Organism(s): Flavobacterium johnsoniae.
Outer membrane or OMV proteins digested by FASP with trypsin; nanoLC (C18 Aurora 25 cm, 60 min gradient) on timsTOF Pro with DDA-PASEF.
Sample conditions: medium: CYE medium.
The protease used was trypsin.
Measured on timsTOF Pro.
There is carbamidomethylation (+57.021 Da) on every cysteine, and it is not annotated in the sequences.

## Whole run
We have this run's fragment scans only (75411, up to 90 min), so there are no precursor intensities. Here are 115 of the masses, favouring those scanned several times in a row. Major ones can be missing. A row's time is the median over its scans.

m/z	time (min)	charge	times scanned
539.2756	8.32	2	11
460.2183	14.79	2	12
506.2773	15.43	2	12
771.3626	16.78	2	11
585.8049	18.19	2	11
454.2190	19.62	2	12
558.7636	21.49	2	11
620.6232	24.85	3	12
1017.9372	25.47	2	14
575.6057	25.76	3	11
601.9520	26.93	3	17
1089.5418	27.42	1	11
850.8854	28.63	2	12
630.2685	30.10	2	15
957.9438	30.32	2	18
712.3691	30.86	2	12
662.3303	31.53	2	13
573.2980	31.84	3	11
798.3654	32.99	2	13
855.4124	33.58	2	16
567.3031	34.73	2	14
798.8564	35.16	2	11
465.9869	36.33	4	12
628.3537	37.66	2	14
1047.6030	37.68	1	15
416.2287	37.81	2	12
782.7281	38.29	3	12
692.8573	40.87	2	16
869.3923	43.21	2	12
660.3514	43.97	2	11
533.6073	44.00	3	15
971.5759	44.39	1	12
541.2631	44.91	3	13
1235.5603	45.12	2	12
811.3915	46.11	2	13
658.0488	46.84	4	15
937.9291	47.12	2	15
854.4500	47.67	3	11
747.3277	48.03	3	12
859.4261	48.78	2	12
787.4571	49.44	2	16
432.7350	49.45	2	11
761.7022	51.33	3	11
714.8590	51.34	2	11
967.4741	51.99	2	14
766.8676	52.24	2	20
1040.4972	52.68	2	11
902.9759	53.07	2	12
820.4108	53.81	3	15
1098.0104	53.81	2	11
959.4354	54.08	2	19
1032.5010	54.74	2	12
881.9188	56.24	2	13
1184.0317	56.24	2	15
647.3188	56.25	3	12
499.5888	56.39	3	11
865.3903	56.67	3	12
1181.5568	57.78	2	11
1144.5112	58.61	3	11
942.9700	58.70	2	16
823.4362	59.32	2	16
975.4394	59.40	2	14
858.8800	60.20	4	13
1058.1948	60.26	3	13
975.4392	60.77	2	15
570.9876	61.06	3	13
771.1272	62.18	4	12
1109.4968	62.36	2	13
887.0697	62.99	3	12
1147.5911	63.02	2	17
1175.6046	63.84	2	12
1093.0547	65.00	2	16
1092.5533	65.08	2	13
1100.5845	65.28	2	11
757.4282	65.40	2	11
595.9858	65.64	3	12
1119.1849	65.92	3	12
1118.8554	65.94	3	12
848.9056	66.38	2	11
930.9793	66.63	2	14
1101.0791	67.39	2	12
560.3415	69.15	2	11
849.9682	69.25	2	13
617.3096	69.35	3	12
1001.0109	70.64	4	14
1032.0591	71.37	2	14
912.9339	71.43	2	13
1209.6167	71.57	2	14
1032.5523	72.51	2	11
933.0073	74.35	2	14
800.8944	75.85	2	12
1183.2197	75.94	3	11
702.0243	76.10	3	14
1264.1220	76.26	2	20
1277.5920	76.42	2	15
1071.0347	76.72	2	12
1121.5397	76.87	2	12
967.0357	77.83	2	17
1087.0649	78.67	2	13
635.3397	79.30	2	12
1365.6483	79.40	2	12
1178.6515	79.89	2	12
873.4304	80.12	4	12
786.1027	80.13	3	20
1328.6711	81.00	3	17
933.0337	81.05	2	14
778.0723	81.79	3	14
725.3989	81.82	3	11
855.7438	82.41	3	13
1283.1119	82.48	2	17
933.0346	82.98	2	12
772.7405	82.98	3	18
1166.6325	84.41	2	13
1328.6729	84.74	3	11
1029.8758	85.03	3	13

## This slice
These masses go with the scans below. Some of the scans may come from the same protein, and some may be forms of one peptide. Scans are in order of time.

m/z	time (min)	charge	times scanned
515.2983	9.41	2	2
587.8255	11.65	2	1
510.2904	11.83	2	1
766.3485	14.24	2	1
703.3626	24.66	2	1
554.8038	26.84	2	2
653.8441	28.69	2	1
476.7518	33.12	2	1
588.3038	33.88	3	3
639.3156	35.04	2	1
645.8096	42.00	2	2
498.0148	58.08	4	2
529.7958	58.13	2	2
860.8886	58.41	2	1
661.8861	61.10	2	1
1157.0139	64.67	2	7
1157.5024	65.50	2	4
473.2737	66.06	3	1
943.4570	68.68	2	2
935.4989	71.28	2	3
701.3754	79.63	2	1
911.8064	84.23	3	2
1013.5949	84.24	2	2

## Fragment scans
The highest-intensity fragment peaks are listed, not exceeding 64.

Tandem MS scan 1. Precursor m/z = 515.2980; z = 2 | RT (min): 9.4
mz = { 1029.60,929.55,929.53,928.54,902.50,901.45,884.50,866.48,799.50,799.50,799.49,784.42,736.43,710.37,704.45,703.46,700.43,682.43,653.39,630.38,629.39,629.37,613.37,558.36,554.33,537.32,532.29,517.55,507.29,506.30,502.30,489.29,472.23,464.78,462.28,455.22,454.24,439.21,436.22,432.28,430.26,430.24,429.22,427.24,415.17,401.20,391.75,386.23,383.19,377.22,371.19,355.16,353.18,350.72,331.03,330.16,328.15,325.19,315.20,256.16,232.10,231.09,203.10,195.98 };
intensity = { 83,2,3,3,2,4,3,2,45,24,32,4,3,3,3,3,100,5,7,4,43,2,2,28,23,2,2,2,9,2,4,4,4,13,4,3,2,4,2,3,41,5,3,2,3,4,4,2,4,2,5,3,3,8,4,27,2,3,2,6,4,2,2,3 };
Assigned peaks:
y4 430.26
y5 558.36
y6 629.39
y6^2+ 315.20
y7 700.43
y7^2+ 350.72
y8 799.50
y9 928.54
y9^2+ 464.78
b2 231.09
b3 330.16
b4 401.20
b5 472.23
b8 784.42
y7-H2O 682.43
y8-NH3^2+ 391.75
b4-H2O 383.19
a2 203.10
precursor-H2O^2+ 506.30
precursor 1029.60
int EVAA 371.19
Suggested sequence: TEVAAKPSVK (almost certain)
From: Outer membrane protein beta-barrel domain-containing protein (Fjoh_2498, A5FGZ4)

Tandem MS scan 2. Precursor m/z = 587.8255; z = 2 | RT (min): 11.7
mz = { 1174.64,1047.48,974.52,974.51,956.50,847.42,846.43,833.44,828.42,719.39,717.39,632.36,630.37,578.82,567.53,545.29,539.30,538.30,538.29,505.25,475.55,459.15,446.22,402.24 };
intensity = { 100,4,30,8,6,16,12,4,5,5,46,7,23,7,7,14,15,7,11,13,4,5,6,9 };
Assigned peaks:
y3 402.24
y5 630.37
y6 717.39
y7 846.43
y8 974.52
y9^2+ 538.29
b5 545.29
y7-H2O 828.42
y8-H2O 956.50
precursor-H2O^2+ 578.82
precursor 1174.64
int TKES 446.22
Suggested sequence: VTKESEVLNR (almost certain)
From: Large ribosomal subunit protein uL23 (rplW, A0A1J7BX85)

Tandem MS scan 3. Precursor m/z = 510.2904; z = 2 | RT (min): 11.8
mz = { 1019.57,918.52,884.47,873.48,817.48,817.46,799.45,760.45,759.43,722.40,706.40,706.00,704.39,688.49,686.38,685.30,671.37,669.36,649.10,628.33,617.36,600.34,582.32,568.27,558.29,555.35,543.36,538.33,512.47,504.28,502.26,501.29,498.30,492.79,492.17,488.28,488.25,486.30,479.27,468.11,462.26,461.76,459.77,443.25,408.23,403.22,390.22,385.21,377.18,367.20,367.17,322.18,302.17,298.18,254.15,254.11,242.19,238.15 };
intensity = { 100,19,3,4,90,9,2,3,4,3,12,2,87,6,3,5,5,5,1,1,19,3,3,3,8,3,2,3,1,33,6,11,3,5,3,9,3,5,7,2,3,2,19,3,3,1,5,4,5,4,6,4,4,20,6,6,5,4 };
Assigned peaks:
y4 504.28
y5 617.36
y6 704.39
y7 817.48
y8 918.52
y8^2+ 459.77
b4 403.22
y5-NH3 600.34
y6-H2O 686.38
b3-H2O 298.18
b4-H2O 385.21
b5-H2O 498.30
precursor-H2O^2+ 501.29
precursor 1019.57
int LK 242.19
Suggested sequence: TTLSLKNDK (about even); alternatively TTLSIKNDK (about even)
The sequence fits with Ile and with Leu.
From: TonB-dependent receptor (Fjoh_0249, A5FND5)

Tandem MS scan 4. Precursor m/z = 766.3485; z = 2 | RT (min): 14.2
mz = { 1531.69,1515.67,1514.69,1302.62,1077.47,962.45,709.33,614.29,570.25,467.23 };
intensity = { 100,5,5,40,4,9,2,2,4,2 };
Assigned peaks:
y3 467.23
y4 614.29
y7 962.45
y8 1077.47
y10 1302.62
y11^2+ 709.33
b5 570.25
precursor 1531.69
Suggested sequence: NDPKDPNHFYER (almost certain)
From: Peptidase family M28 (SAMN05444388_102191, A0A1M5IP66)

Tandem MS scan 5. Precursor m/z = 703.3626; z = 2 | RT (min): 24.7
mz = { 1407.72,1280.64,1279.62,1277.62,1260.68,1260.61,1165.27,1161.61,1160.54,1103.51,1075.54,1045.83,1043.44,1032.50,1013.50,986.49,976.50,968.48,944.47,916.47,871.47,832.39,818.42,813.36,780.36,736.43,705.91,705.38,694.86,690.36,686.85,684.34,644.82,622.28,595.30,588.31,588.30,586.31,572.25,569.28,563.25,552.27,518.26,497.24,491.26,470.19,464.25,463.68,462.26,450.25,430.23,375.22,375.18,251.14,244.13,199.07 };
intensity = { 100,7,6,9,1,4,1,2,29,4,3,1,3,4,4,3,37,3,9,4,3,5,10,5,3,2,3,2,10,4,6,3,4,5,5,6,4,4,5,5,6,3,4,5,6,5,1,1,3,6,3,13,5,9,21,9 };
Assigned peaks:
y3 375.22
y4 462.26
y7 818.42
y9 976.50
y12 1277.62
b2 244.13
b4 430.23
b6 588.30
b9 944.47
b11 1160.54
y8-H2O 871.47
y12-NH3 1260.61
b7-H2O 684.34
b8-H2O 813.36
b10-H2O 1013.50
b11-NH3^2+ 572.25
a9 916.47
precursor-NH3^2+ 694.86
Suggested sequence: KDSVSANELSEVK (almost certain)
From: TonB-dependent receptor (Fjoh_0249, A5FND5)

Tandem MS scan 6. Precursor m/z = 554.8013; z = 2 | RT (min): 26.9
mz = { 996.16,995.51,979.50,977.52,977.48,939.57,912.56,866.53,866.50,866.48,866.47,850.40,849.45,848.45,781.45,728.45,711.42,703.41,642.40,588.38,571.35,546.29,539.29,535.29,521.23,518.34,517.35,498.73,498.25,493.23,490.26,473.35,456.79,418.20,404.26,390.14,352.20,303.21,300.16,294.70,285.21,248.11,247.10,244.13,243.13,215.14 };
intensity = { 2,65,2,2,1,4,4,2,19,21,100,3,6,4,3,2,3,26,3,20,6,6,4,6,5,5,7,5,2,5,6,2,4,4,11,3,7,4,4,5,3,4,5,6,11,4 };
Assigned peaks:
y2 303.21
y3 404.26
y4 517.35
y5 588.38
y5^2+ 294.70
y6 703.41
y6^2+ 352.20
y7 866.47
y8 995.51
b2 243.13
b4 521.23
y5-NH3 571.35
y7-H2O 848.45
y7-NH3 849.45
y8-H2O 977.52
a2 215.14
a4 493.23
precursor-NH3^2+ 546.29
int DAL 300.16
Suggested sequence: IEYDALTKR (almost certain)
From: Peptidase family M28 (SAMN05444388_102191, A0A1M5IP66)

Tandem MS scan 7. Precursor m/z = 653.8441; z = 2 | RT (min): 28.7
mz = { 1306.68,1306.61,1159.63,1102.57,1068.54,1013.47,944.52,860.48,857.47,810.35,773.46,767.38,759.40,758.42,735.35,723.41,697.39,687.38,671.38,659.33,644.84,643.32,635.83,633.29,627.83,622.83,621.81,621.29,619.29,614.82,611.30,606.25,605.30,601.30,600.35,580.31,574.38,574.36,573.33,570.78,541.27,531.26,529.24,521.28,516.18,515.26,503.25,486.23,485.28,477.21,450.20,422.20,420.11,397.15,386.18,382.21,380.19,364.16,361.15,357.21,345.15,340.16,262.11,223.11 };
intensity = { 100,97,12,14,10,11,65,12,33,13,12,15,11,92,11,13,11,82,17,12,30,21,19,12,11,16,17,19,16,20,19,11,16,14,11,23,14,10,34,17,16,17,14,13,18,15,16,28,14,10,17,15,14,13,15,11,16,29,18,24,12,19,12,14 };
Assigned peaks:
y5 573.33
y6 687.38
y7 758.42
y8 857.47
y9 944.52
y11 1102.57
y12 1159.63
y12^2+ 580.31
b3 262.11
b5 450.20
y3-NH3 357.21
y4-NH3 485.28
b4-H2O 345.15
b6-H2O 531.26
precursor-H2O^2+ 644.84
precursor 1306.68
Suggested sequence: FGGTSVANAQNIK (almost certain)
From: Aspartate kinase (Fjoh_2575, A5FGQ9)

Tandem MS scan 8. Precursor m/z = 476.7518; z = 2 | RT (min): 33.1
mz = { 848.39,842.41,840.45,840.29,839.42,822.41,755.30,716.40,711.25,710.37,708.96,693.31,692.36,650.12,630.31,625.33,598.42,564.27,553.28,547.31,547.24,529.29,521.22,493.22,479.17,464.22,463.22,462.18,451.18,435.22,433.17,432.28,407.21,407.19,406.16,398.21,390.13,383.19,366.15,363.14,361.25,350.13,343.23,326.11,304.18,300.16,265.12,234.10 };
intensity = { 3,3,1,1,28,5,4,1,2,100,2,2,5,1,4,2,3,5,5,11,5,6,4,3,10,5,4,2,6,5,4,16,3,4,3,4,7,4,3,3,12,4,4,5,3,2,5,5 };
Against scan 6, this peptide measures about 156.10 Da lighter. Recurring here: that scan's b4. Moved by the same mass: that scan's y4 to 361.25 (y3 here), y5 to 432.28 (y4 here), y6 to 547.31 (y5 here), y7 to 710.37 (y6 here), y8 to 839.42 (y7 here).
Assigned peaks:
y3 361.25
y4 432.28
y5 547.31
y6 710.37
y7 839.42
b4 521.22
y3-H2O 343.23
y5-H2O 529.29
y6-H2O 692.36
int YDA 350.13
Suggested sequence: IEYDALTK (almost certain)
From: Peptidase family M28 (SAMN05444388_102191, A0A1M5IP66)

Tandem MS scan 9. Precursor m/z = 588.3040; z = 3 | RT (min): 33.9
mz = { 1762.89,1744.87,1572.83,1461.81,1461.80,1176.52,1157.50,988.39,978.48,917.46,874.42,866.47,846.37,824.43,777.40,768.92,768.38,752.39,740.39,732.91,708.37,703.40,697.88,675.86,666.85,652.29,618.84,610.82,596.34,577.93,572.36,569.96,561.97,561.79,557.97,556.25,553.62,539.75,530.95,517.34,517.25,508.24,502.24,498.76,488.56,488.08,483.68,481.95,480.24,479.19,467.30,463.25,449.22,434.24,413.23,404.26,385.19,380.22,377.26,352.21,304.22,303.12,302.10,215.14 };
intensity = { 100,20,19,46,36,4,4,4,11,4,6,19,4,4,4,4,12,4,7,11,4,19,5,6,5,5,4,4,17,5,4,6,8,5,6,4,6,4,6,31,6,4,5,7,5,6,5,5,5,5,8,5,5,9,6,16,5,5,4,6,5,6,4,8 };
Relative to scan 6, this peptide measures about 654.30 Da heavier. Shared peaks include that scan's y3, y4, y6, y6^2+ and y7.
Assigned peaks:
y3 404.26
y4 517.34
y6 703.40
y6^2+ 352.21
y7 866.47
y10^2+ 618.84
y12 1461.80
y13^3+ 530.95
b3 302.10
b7 768.38
b8^2+ 449.22
y8-NH3 978.48
y13-H2O 1572.83
b10-H2O 1157.50
a7 740.39
precursor 1762.89
int PQKIE 596.34
Suggested sequence: GDEPQKIEYDALTKR (almost certain)
From: Peptidase family M28 (SAMN05444388_102191, A0A1M5IP66)

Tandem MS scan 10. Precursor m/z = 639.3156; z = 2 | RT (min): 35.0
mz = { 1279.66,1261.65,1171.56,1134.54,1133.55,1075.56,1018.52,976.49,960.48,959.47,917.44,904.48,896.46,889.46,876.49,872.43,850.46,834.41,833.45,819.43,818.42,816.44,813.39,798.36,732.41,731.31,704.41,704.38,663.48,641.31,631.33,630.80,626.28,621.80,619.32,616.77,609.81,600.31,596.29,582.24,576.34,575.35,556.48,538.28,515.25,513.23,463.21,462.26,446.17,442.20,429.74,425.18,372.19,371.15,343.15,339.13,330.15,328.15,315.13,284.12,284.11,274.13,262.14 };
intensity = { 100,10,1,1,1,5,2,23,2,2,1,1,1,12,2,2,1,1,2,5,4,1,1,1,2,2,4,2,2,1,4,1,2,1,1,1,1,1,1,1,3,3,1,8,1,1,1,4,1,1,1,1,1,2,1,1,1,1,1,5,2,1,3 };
Compared with scan 5, this peptide measures about 128.09 Da lighter. Shared peaks include scan 5's y4, y7 and y9.
Assigned peaks:
y4 462.26
y5 575.35
y6 704.38
y7 818.42
y8 889.46
y9 976.49
y10 1075.56
y10^2+ 538.28
y8-NH3 872.43
y9-NH3 959.47
b3-H2O 284.12
b4-H2O 371.15
b5-H2O 442.20
b8-H2O 798.36
a3 274.13
precursor-NH3^2+ 630.80
int ANE 315.13
int VSAN 372.19
Suggested sequence: DSVSANELSEVK (almost certain)
From: TonB-dependent receptor (Fjoh_0249, A5FND5)

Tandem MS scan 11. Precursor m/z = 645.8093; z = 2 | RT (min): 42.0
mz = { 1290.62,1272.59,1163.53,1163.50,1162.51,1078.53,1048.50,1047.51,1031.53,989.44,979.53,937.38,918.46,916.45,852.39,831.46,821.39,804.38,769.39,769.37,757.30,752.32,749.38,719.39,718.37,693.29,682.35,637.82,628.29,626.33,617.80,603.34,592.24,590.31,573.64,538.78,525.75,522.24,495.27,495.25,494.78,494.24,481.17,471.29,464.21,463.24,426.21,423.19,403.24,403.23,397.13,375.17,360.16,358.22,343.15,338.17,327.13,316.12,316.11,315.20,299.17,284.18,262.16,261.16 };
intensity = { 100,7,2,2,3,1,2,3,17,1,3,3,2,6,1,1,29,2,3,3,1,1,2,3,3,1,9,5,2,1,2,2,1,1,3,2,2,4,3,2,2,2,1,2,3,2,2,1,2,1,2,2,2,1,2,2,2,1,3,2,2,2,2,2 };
Assigned peaks:
y6 682.35
y7 769.39
y8 916.45
y9 1047.51
y10 1162.51
b3 375.17
b4 522.24
b5-NH3 592.24
a4 494.24
precursor 1290.62
Suggested sequence: KDMFSGSLSYR (highly likely)
From: TonB-dependent receptor (Fjoh_0249, A5FND5)

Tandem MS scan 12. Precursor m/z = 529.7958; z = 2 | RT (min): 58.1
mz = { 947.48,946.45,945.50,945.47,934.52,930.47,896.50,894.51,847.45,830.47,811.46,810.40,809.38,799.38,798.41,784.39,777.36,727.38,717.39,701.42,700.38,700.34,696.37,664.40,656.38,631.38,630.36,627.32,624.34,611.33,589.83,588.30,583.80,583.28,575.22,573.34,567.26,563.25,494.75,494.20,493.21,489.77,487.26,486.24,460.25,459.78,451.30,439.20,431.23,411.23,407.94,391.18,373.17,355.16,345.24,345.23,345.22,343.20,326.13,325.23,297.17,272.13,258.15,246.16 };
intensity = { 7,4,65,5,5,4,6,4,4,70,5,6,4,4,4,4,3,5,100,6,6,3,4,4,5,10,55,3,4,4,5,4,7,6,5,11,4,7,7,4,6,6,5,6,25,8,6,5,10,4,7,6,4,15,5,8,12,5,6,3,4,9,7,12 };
Assigned peaks:
y2 246.16
y4 460.25
y5 573.34
y6 630.36
y7 717.39
y8 830.47
y9 945.50
b4-H2O 411.23
int LSG 258.15
Suggested sequence: IDLSGIDVAR (almost certain)
From: Aspartate kinase (Fjoh_2575, A5FGQ9)

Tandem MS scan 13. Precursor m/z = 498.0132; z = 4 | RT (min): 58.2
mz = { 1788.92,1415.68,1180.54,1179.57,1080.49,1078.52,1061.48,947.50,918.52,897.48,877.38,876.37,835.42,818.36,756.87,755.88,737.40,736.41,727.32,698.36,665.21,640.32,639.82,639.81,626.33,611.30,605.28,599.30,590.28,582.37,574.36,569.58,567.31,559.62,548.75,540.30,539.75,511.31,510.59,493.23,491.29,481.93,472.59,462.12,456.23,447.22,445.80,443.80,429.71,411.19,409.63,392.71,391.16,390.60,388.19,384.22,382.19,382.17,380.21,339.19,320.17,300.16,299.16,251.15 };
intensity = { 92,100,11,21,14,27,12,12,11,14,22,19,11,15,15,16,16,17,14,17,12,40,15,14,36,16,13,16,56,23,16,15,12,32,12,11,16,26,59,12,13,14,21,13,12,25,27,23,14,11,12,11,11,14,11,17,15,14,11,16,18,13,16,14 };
Assigned peaks:
y4 456.23
y6 626.33
y10 1078.52
y10^2+ 539.75
y11 1179.57
y11^2+ 590.28
y12^2+ 639.81
y13 1415.68
y16 1788.92
b5 574.36
y10-NH3 1061.48
y14-H2O^2+ 755.88
b10-H2O^2+ 540.30
Suggested sequence: SILFLHVTGEEHGLHGSR (highly likely)
From: Peptidase family M28 (SAMN05444388_102191, A0A1M5IP66)

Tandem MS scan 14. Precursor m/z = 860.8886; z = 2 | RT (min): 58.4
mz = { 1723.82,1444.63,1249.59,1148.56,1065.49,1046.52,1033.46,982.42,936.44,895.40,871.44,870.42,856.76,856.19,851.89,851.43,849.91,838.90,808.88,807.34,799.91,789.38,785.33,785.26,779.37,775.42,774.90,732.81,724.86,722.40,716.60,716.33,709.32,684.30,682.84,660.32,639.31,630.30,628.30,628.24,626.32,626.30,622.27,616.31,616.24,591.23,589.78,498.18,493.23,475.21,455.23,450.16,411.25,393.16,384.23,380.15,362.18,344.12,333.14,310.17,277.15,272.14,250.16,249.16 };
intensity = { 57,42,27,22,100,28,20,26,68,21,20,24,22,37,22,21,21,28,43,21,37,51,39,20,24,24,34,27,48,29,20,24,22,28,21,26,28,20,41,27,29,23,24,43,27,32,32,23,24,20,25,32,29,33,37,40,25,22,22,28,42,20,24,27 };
Assigned peaks:
y2 310.17
y5 626.32
y6 789.38
y7 936.44
y8 1065.49
y11 1444.63
b2 277.15
b4 493.23
b6 785.33
b4-H2O 475.21
a2 249.16
precursor-H2O^2+ 851.89
Suggested sequence: LYSEYEFYTTNYK (almost certain)
From: TonB-dependent receptor (Fjoh_0249, A5FND5)

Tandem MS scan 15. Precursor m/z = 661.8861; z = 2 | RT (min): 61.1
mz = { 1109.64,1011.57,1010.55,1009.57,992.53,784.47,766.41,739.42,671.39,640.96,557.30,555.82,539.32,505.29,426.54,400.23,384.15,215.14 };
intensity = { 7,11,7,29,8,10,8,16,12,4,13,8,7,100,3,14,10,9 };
Assigned peaks:
y5 557.30
y9 1009.57
y9^2+ 505.29
b2 215.14
y9-NH3 992.53
Suggested sequence: TIVPEIINQAPK (more likely than not)
From: Outer membrane protein beta-barrel domain-containing protein (Fjoh_2498, A5FGZ4), if the peptide is right

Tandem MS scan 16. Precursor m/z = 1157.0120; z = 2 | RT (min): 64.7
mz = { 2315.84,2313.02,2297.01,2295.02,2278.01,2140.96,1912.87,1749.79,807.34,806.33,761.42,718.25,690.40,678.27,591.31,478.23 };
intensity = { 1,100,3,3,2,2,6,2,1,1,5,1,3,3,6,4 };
Assigned peaks:
y4 478.23
y5 591.31
y7 761.42
y18 1749.79
y19 1912.87
y21 2140.96
b6 678.27
b8 806.33
b7-NH3 718.25
precursor 2313.02
Suggested sequence: DGEVYNGADDDGSGTVAVIEMAK (highly likely)
From: Peptidase family M28 (SAMN05444388_102191, A0A1M5IP66)

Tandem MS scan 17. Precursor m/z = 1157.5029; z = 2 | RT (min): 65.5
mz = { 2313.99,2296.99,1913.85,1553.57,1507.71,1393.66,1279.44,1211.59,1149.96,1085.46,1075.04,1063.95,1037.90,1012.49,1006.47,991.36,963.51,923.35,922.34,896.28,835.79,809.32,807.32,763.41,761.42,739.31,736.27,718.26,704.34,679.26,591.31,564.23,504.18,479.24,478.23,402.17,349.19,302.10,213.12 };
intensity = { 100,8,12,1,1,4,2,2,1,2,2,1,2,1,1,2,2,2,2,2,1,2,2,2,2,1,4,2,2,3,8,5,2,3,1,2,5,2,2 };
Compared with scan 16, the neutral mass is about 0.98 Da heavier. Shared peaks include scan 16's y4, y5 and y7. Moved by the same mass: that scan's b6 to 679.26, b8 to 807.32, y19 to 1913.85.
Assigned peaks:
y3 349.19
y4 478.23
y5 591.31
y7 761.42
y15 1507.71
y19 1913.85
b3 302.10
b5 564.23
b6 679.26
b7 736.27
b8 807.32
b9 922.34
b16 1553.57
b7-H2O 718.26
b13-NH3 1279.44
precursor 2313.99
Suggested sequence: DGEVYN[+0.9840]GADDDGSGTVAVIEMAK (almost certain)
From: Peptidase family M28 (SAMN05444388_102191, A0A1M5IP66)

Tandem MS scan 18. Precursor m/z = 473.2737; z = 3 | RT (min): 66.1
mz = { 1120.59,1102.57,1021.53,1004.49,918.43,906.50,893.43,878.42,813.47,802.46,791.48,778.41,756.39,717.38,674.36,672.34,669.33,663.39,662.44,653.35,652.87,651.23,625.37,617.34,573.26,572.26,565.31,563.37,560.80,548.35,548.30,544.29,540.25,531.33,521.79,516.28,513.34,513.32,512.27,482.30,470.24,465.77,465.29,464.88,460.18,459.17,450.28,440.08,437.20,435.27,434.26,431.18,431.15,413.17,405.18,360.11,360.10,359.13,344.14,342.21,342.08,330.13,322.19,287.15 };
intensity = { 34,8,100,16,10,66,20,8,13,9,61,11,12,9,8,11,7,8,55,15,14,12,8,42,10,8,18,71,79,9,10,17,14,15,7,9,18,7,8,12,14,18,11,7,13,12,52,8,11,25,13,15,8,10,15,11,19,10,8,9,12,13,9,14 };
Assigned peaks:
y3 450.28
y4 563.37
y5 662.44
y6 791.48
y7 906.50
y8 1021.53
y9 1120.59
y9^2+ 560.80
y10^2+ 617.34
y11^2+ 652.87
b7 756.39
y8-NH3 1004.49
y9-H2O 1102.57
int VDD 330.13
int EVL 342.21
int DEV 344.14
int VDDE 459.17
Suggested sequence: IALVDDEVLFRK (almost certain)
From: Two component transcriptional regulator, LuxR family (SAMN05444388_10316, A0A1M5KDV9)

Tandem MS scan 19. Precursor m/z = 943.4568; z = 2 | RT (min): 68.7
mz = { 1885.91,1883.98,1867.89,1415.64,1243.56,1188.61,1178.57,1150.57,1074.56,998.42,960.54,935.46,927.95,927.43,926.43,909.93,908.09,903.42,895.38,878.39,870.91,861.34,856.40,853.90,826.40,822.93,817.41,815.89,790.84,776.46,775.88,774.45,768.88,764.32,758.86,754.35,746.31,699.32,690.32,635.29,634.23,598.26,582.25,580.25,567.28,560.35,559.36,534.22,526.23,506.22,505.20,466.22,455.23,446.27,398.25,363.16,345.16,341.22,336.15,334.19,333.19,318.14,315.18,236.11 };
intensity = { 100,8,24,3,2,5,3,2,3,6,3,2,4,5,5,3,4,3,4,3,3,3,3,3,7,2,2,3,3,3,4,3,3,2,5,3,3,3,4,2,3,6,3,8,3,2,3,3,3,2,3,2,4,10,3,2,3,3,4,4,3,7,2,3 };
Assigned peaks:
y2 333.19
y3 446.27
y4 559.36
y6 774.45
y9 1074.56
y10 1188.61
y13^2+ 775.88
y14^2+ 826.40
b3 336.15
b9 998.42
y14-H2O^2+ 817.41
b3-H2O 318.14
b5-NH3 580.25
Suggested sequence: YATFNTNDANTNLLWK (almost certain)
From: TonB-dependent receptor (Fjoh_0249, A5FND5)

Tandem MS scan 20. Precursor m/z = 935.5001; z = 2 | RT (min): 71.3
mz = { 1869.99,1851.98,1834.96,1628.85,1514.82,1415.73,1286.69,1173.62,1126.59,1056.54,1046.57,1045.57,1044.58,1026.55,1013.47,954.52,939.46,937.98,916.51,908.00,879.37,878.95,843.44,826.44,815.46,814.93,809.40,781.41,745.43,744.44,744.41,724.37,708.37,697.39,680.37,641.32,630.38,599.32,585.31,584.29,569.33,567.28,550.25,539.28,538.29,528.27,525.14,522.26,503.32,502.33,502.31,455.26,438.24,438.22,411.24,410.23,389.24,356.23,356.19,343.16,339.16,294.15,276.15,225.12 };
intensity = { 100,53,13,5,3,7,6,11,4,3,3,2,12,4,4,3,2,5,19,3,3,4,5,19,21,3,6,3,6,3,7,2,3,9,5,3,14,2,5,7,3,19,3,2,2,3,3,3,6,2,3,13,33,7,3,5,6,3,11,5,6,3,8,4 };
Assigned peaks:
y2 276.15
y3 389.24
y4 502.31
y5 630.38
y6 744.41
y7 815.46
y8 916.51
y9 1044.58
y10 1173.62
y11 1286.69
y12 1415.73
y12^2+ 708.37
y13 1514.82
y14 1628.85
y14^2+ 814.93
b3 356.19
b4 455.26
b6 697.39
b7 826.44
b10 1126.59
y9-H2O 1026.55
b2-NH3 225.12
b3-NH3 339.16
b4-NH3 438.24
b5-NH3 567.28
b6-NH3 680.37
b7-NH3 809.40
precursor 1869.99
int NVE 343.16
Suggested sequence: QINVELEQTANQLIEK (almost certain)
From: Uncharacterized protein (BKM63_02720, A0A1J7BWW3)

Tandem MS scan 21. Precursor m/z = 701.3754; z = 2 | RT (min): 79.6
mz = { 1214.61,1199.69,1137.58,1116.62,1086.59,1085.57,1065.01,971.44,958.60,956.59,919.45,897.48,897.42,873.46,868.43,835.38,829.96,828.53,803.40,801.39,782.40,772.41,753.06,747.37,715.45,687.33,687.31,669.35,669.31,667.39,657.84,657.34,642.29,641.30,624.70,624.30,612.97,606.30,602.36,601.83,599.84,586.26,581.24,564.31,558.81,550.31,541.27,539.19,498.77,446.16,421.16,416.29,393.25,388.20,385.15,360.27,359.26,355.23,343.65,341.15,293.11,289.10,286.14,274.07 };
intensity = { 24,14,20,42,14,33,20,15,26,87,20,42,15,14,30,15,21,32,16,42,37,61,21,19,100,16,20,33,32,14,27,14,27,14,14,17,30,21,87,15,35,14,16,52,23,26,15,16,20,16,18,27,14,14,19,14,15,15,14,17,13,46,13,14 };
Assigned peaks:
y3 359.26
y4 416.29
y5 602.36
y6 715.45
y7 828.53
y8 956.59
y9 1116.62
y9^2+ 558.81
b3 286.14
b4 446.16
b6 687.31
y9-NH3^2+ 550.31
y10-NH3^2+ 599.84
b6-H2O 669.31
b7-H2O 782.40
int QII 355.23
Suggested sequence: EGVCQIIWGLVK (highly likely)
From: D-alanyl-lipoteichoic acid acyltransferase DltB, MBOAT superfamily (SAMN05444388_103291, A0A1M5L0Z0)
Looks chimeric with: LLGFVKPNVTEYEVEAELAHEFIR (4+), giving y4 564.31, y6 772.41, y9 1085.57, y10 1214.61

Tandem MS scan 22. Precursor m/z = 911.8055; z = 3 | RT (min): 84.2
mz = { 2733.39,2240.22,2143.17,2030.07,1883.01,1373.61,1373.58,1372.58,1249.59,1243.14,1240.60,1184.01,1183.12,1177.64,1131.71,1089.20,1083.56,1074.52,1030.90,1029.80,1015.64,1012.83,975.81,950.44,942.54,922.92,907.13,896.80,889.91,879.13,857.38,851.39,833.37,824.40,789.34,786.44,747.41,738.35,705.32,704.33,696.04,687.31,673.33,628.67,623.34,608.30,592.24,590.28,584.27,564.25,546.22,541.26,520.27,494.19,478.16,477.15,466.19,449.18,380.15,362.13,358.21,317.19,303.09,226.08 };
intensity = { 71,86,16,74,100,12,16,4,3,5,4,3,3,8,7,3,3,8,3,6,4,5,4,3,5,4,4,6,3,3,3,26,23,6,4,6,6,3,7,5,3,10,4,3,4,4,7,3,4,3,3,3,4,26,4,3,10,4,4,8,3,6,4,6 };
Assigned peaks:
y17 1883.01
y18 2030.07
y19 2143.17
y20 2240.22
y21^2+ 1177.64
b3 380.15
b4 494.19
b6 704.33
b7 851.39
b3-H2O 362.13
a4 466.19
precursor 2733.39
Suggested sequence: YSENPLFPIANTIADINIDMIGRR (about even)
From: Peptidase family M28 (SAMN05444388_102191, A0A1M5IP66), if the peptide is right

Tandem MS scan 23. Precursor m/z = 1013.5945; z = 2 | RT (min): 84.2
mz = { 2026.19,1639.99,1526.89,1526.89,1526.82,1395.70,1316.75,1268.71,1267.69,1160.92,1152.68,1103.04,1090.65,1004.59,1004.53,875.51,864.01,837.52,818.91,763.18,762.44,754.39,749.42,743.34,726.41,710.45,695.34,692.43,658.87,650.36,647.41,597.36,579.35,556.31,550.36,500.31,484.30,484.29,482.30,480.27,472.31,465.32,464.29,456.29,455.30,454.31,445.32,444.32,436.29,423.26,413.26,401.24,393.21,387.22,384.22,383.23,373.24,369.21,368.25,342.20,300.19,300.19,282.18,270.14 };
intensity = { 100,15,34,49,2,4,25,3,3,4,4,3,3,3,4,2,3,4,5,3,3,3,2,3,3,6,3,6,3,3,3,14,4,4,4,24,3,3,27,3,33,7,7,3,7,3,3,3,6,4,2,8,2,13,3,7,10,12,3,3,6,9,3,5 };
Assigned peaks:
y4 444.32
y12 1316.75
y12^2+ 658.87
y14 1526.89
y15 1639.99
y16^2+ 864.01
b3 300.19
b4 387.22
b5 500.31
b6 597.36
b7 710.45
b11 1152.68
y12-NH3^2+ 650.36
b3-H2O 282.18
b4-H2O 369.21
b5-H2O 482.30
b6-H2O 579.35
b7-H2O 692.43
a5 472.31
precursor-H2O^2+ 1004.59
precursor 2026.19
int LSSL 401.24
Suggested sequence: VLSSLPLPMTIITSEAIIK (highly likely)
From: TonB-dependent receptor (Fjoh_0249, A5FND5)

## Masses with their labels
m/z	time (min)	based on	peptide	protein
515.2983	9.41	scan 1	TEVAAKPSVK	Outer membrane protein beta-barrel domain-containing protein (A5FGZ4)
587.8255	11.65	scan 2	VTKESEVLNR	rplW
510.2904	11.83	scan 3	TTLSLKNDK (I or L uncertain)	TonB-dependent receptor (A5FND5)
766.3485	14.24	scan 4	NDPKDPNHFYER	Peptidase family M28 (A0A1M5IP66)
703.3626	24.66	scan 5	KDSVSANELSEVK	TonB-dependent receptor (A5FND5)
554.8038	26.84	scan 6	IEYDALTKR	Peptidase family M28 (A0A1M5IP66)
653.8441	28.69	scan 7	FGGTSVANAQNIK	Aspartate kinase (A5FGQ9)
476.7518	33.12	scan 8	IEYDALTK	Peptidase family M28 (A0A1M5IP66)
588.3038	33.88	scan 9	GDEPQKIEYDALTKR	Peptidase family M28 (A0A1M5IP66)
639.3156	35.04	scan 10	DSVSANELSEVK	TonB-dependent receptor (A5FND5)
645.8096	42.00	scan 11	KDMFSGSLSYR	TonB-dependent receptor (A5FND5)
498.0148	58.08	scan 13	SILFLHVTGEEHGLHGSR	Peptidase family M28 (A0A1M5IP66)
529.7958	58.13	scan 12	IDLSGIDVAR	Aspartate kinase (A5FGQ9)
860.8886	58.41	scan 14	LYSEYEFYTTNYK	TonB-dependent receptor (A5FND5)
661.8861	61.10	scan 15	TIVPEIINQAPK (uncertain)	Outer membrane protein beta-barrel domain-containing protein (A5FGZ4), if the peptide is right
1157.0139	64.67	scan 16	DGEVYNGADDDGSGTVAVIEMAK	Peptidase family M28 (A0A1M5IP66)
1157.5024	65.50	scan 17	DGEVYN[+0.9840]GADDDGSGTVAVIEMAK	Peptidase family M28 (A0A1M5IP66)
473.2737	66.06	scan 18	IALVDDEVLFRK	Two component transcriptional regulator, LuxR family (A0A1M5KDV9)
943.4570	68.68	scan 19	YATFNTNDANTNLLWK	TonB-dependent receptor (A5FND5)
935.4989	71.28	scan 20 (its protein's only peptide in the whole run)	QINVELEQTANQLIEK	Uncharacterized protein (A0A1J7BWW3) (rests on one peptide)
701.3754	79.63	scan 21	EGVCQIIWGLVK	D-alanyl-lipoteichoic acid acyltransferase DltB, MBOAT superfamily (A0A1M5L0Z0)
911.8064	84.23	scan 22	YSENPLFPIANTIADINIDMIGRR (uncertain)	Peptidase family M28 (A0A1M5IP66), if the peptide is right
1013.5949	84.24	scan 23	VLSSLPLPMTIITSEAIIK	TonB-dependent receptor (A5FND5)

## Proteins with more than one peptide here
- Scans 3, 5, 10, 11, 14, 19 and 23: 7 peptides of TonB-dependent receptor (Fjoh_0249, A5FND5). These scans cover residues 24-36, 46-64, 161-187, 283-295 and 324-332 of its 688 residues.
- Scans 4, 6, 8, 9, 13, 16 and 17: 6 peptides of Peptidase family M28 (SAMN05444388_102191, A0A1M5IP66). These scans cover residues 140-162, 177-194, 263-274 and 302-316 of its 341 residues. Scan 22 may belong here too.
- Scans 7 and 12: 2 peptides of Aspartate kinase (Fjoh_2575, A5FGQ9). These scans cover residues 6-18 and 672-681 of its 815 residues.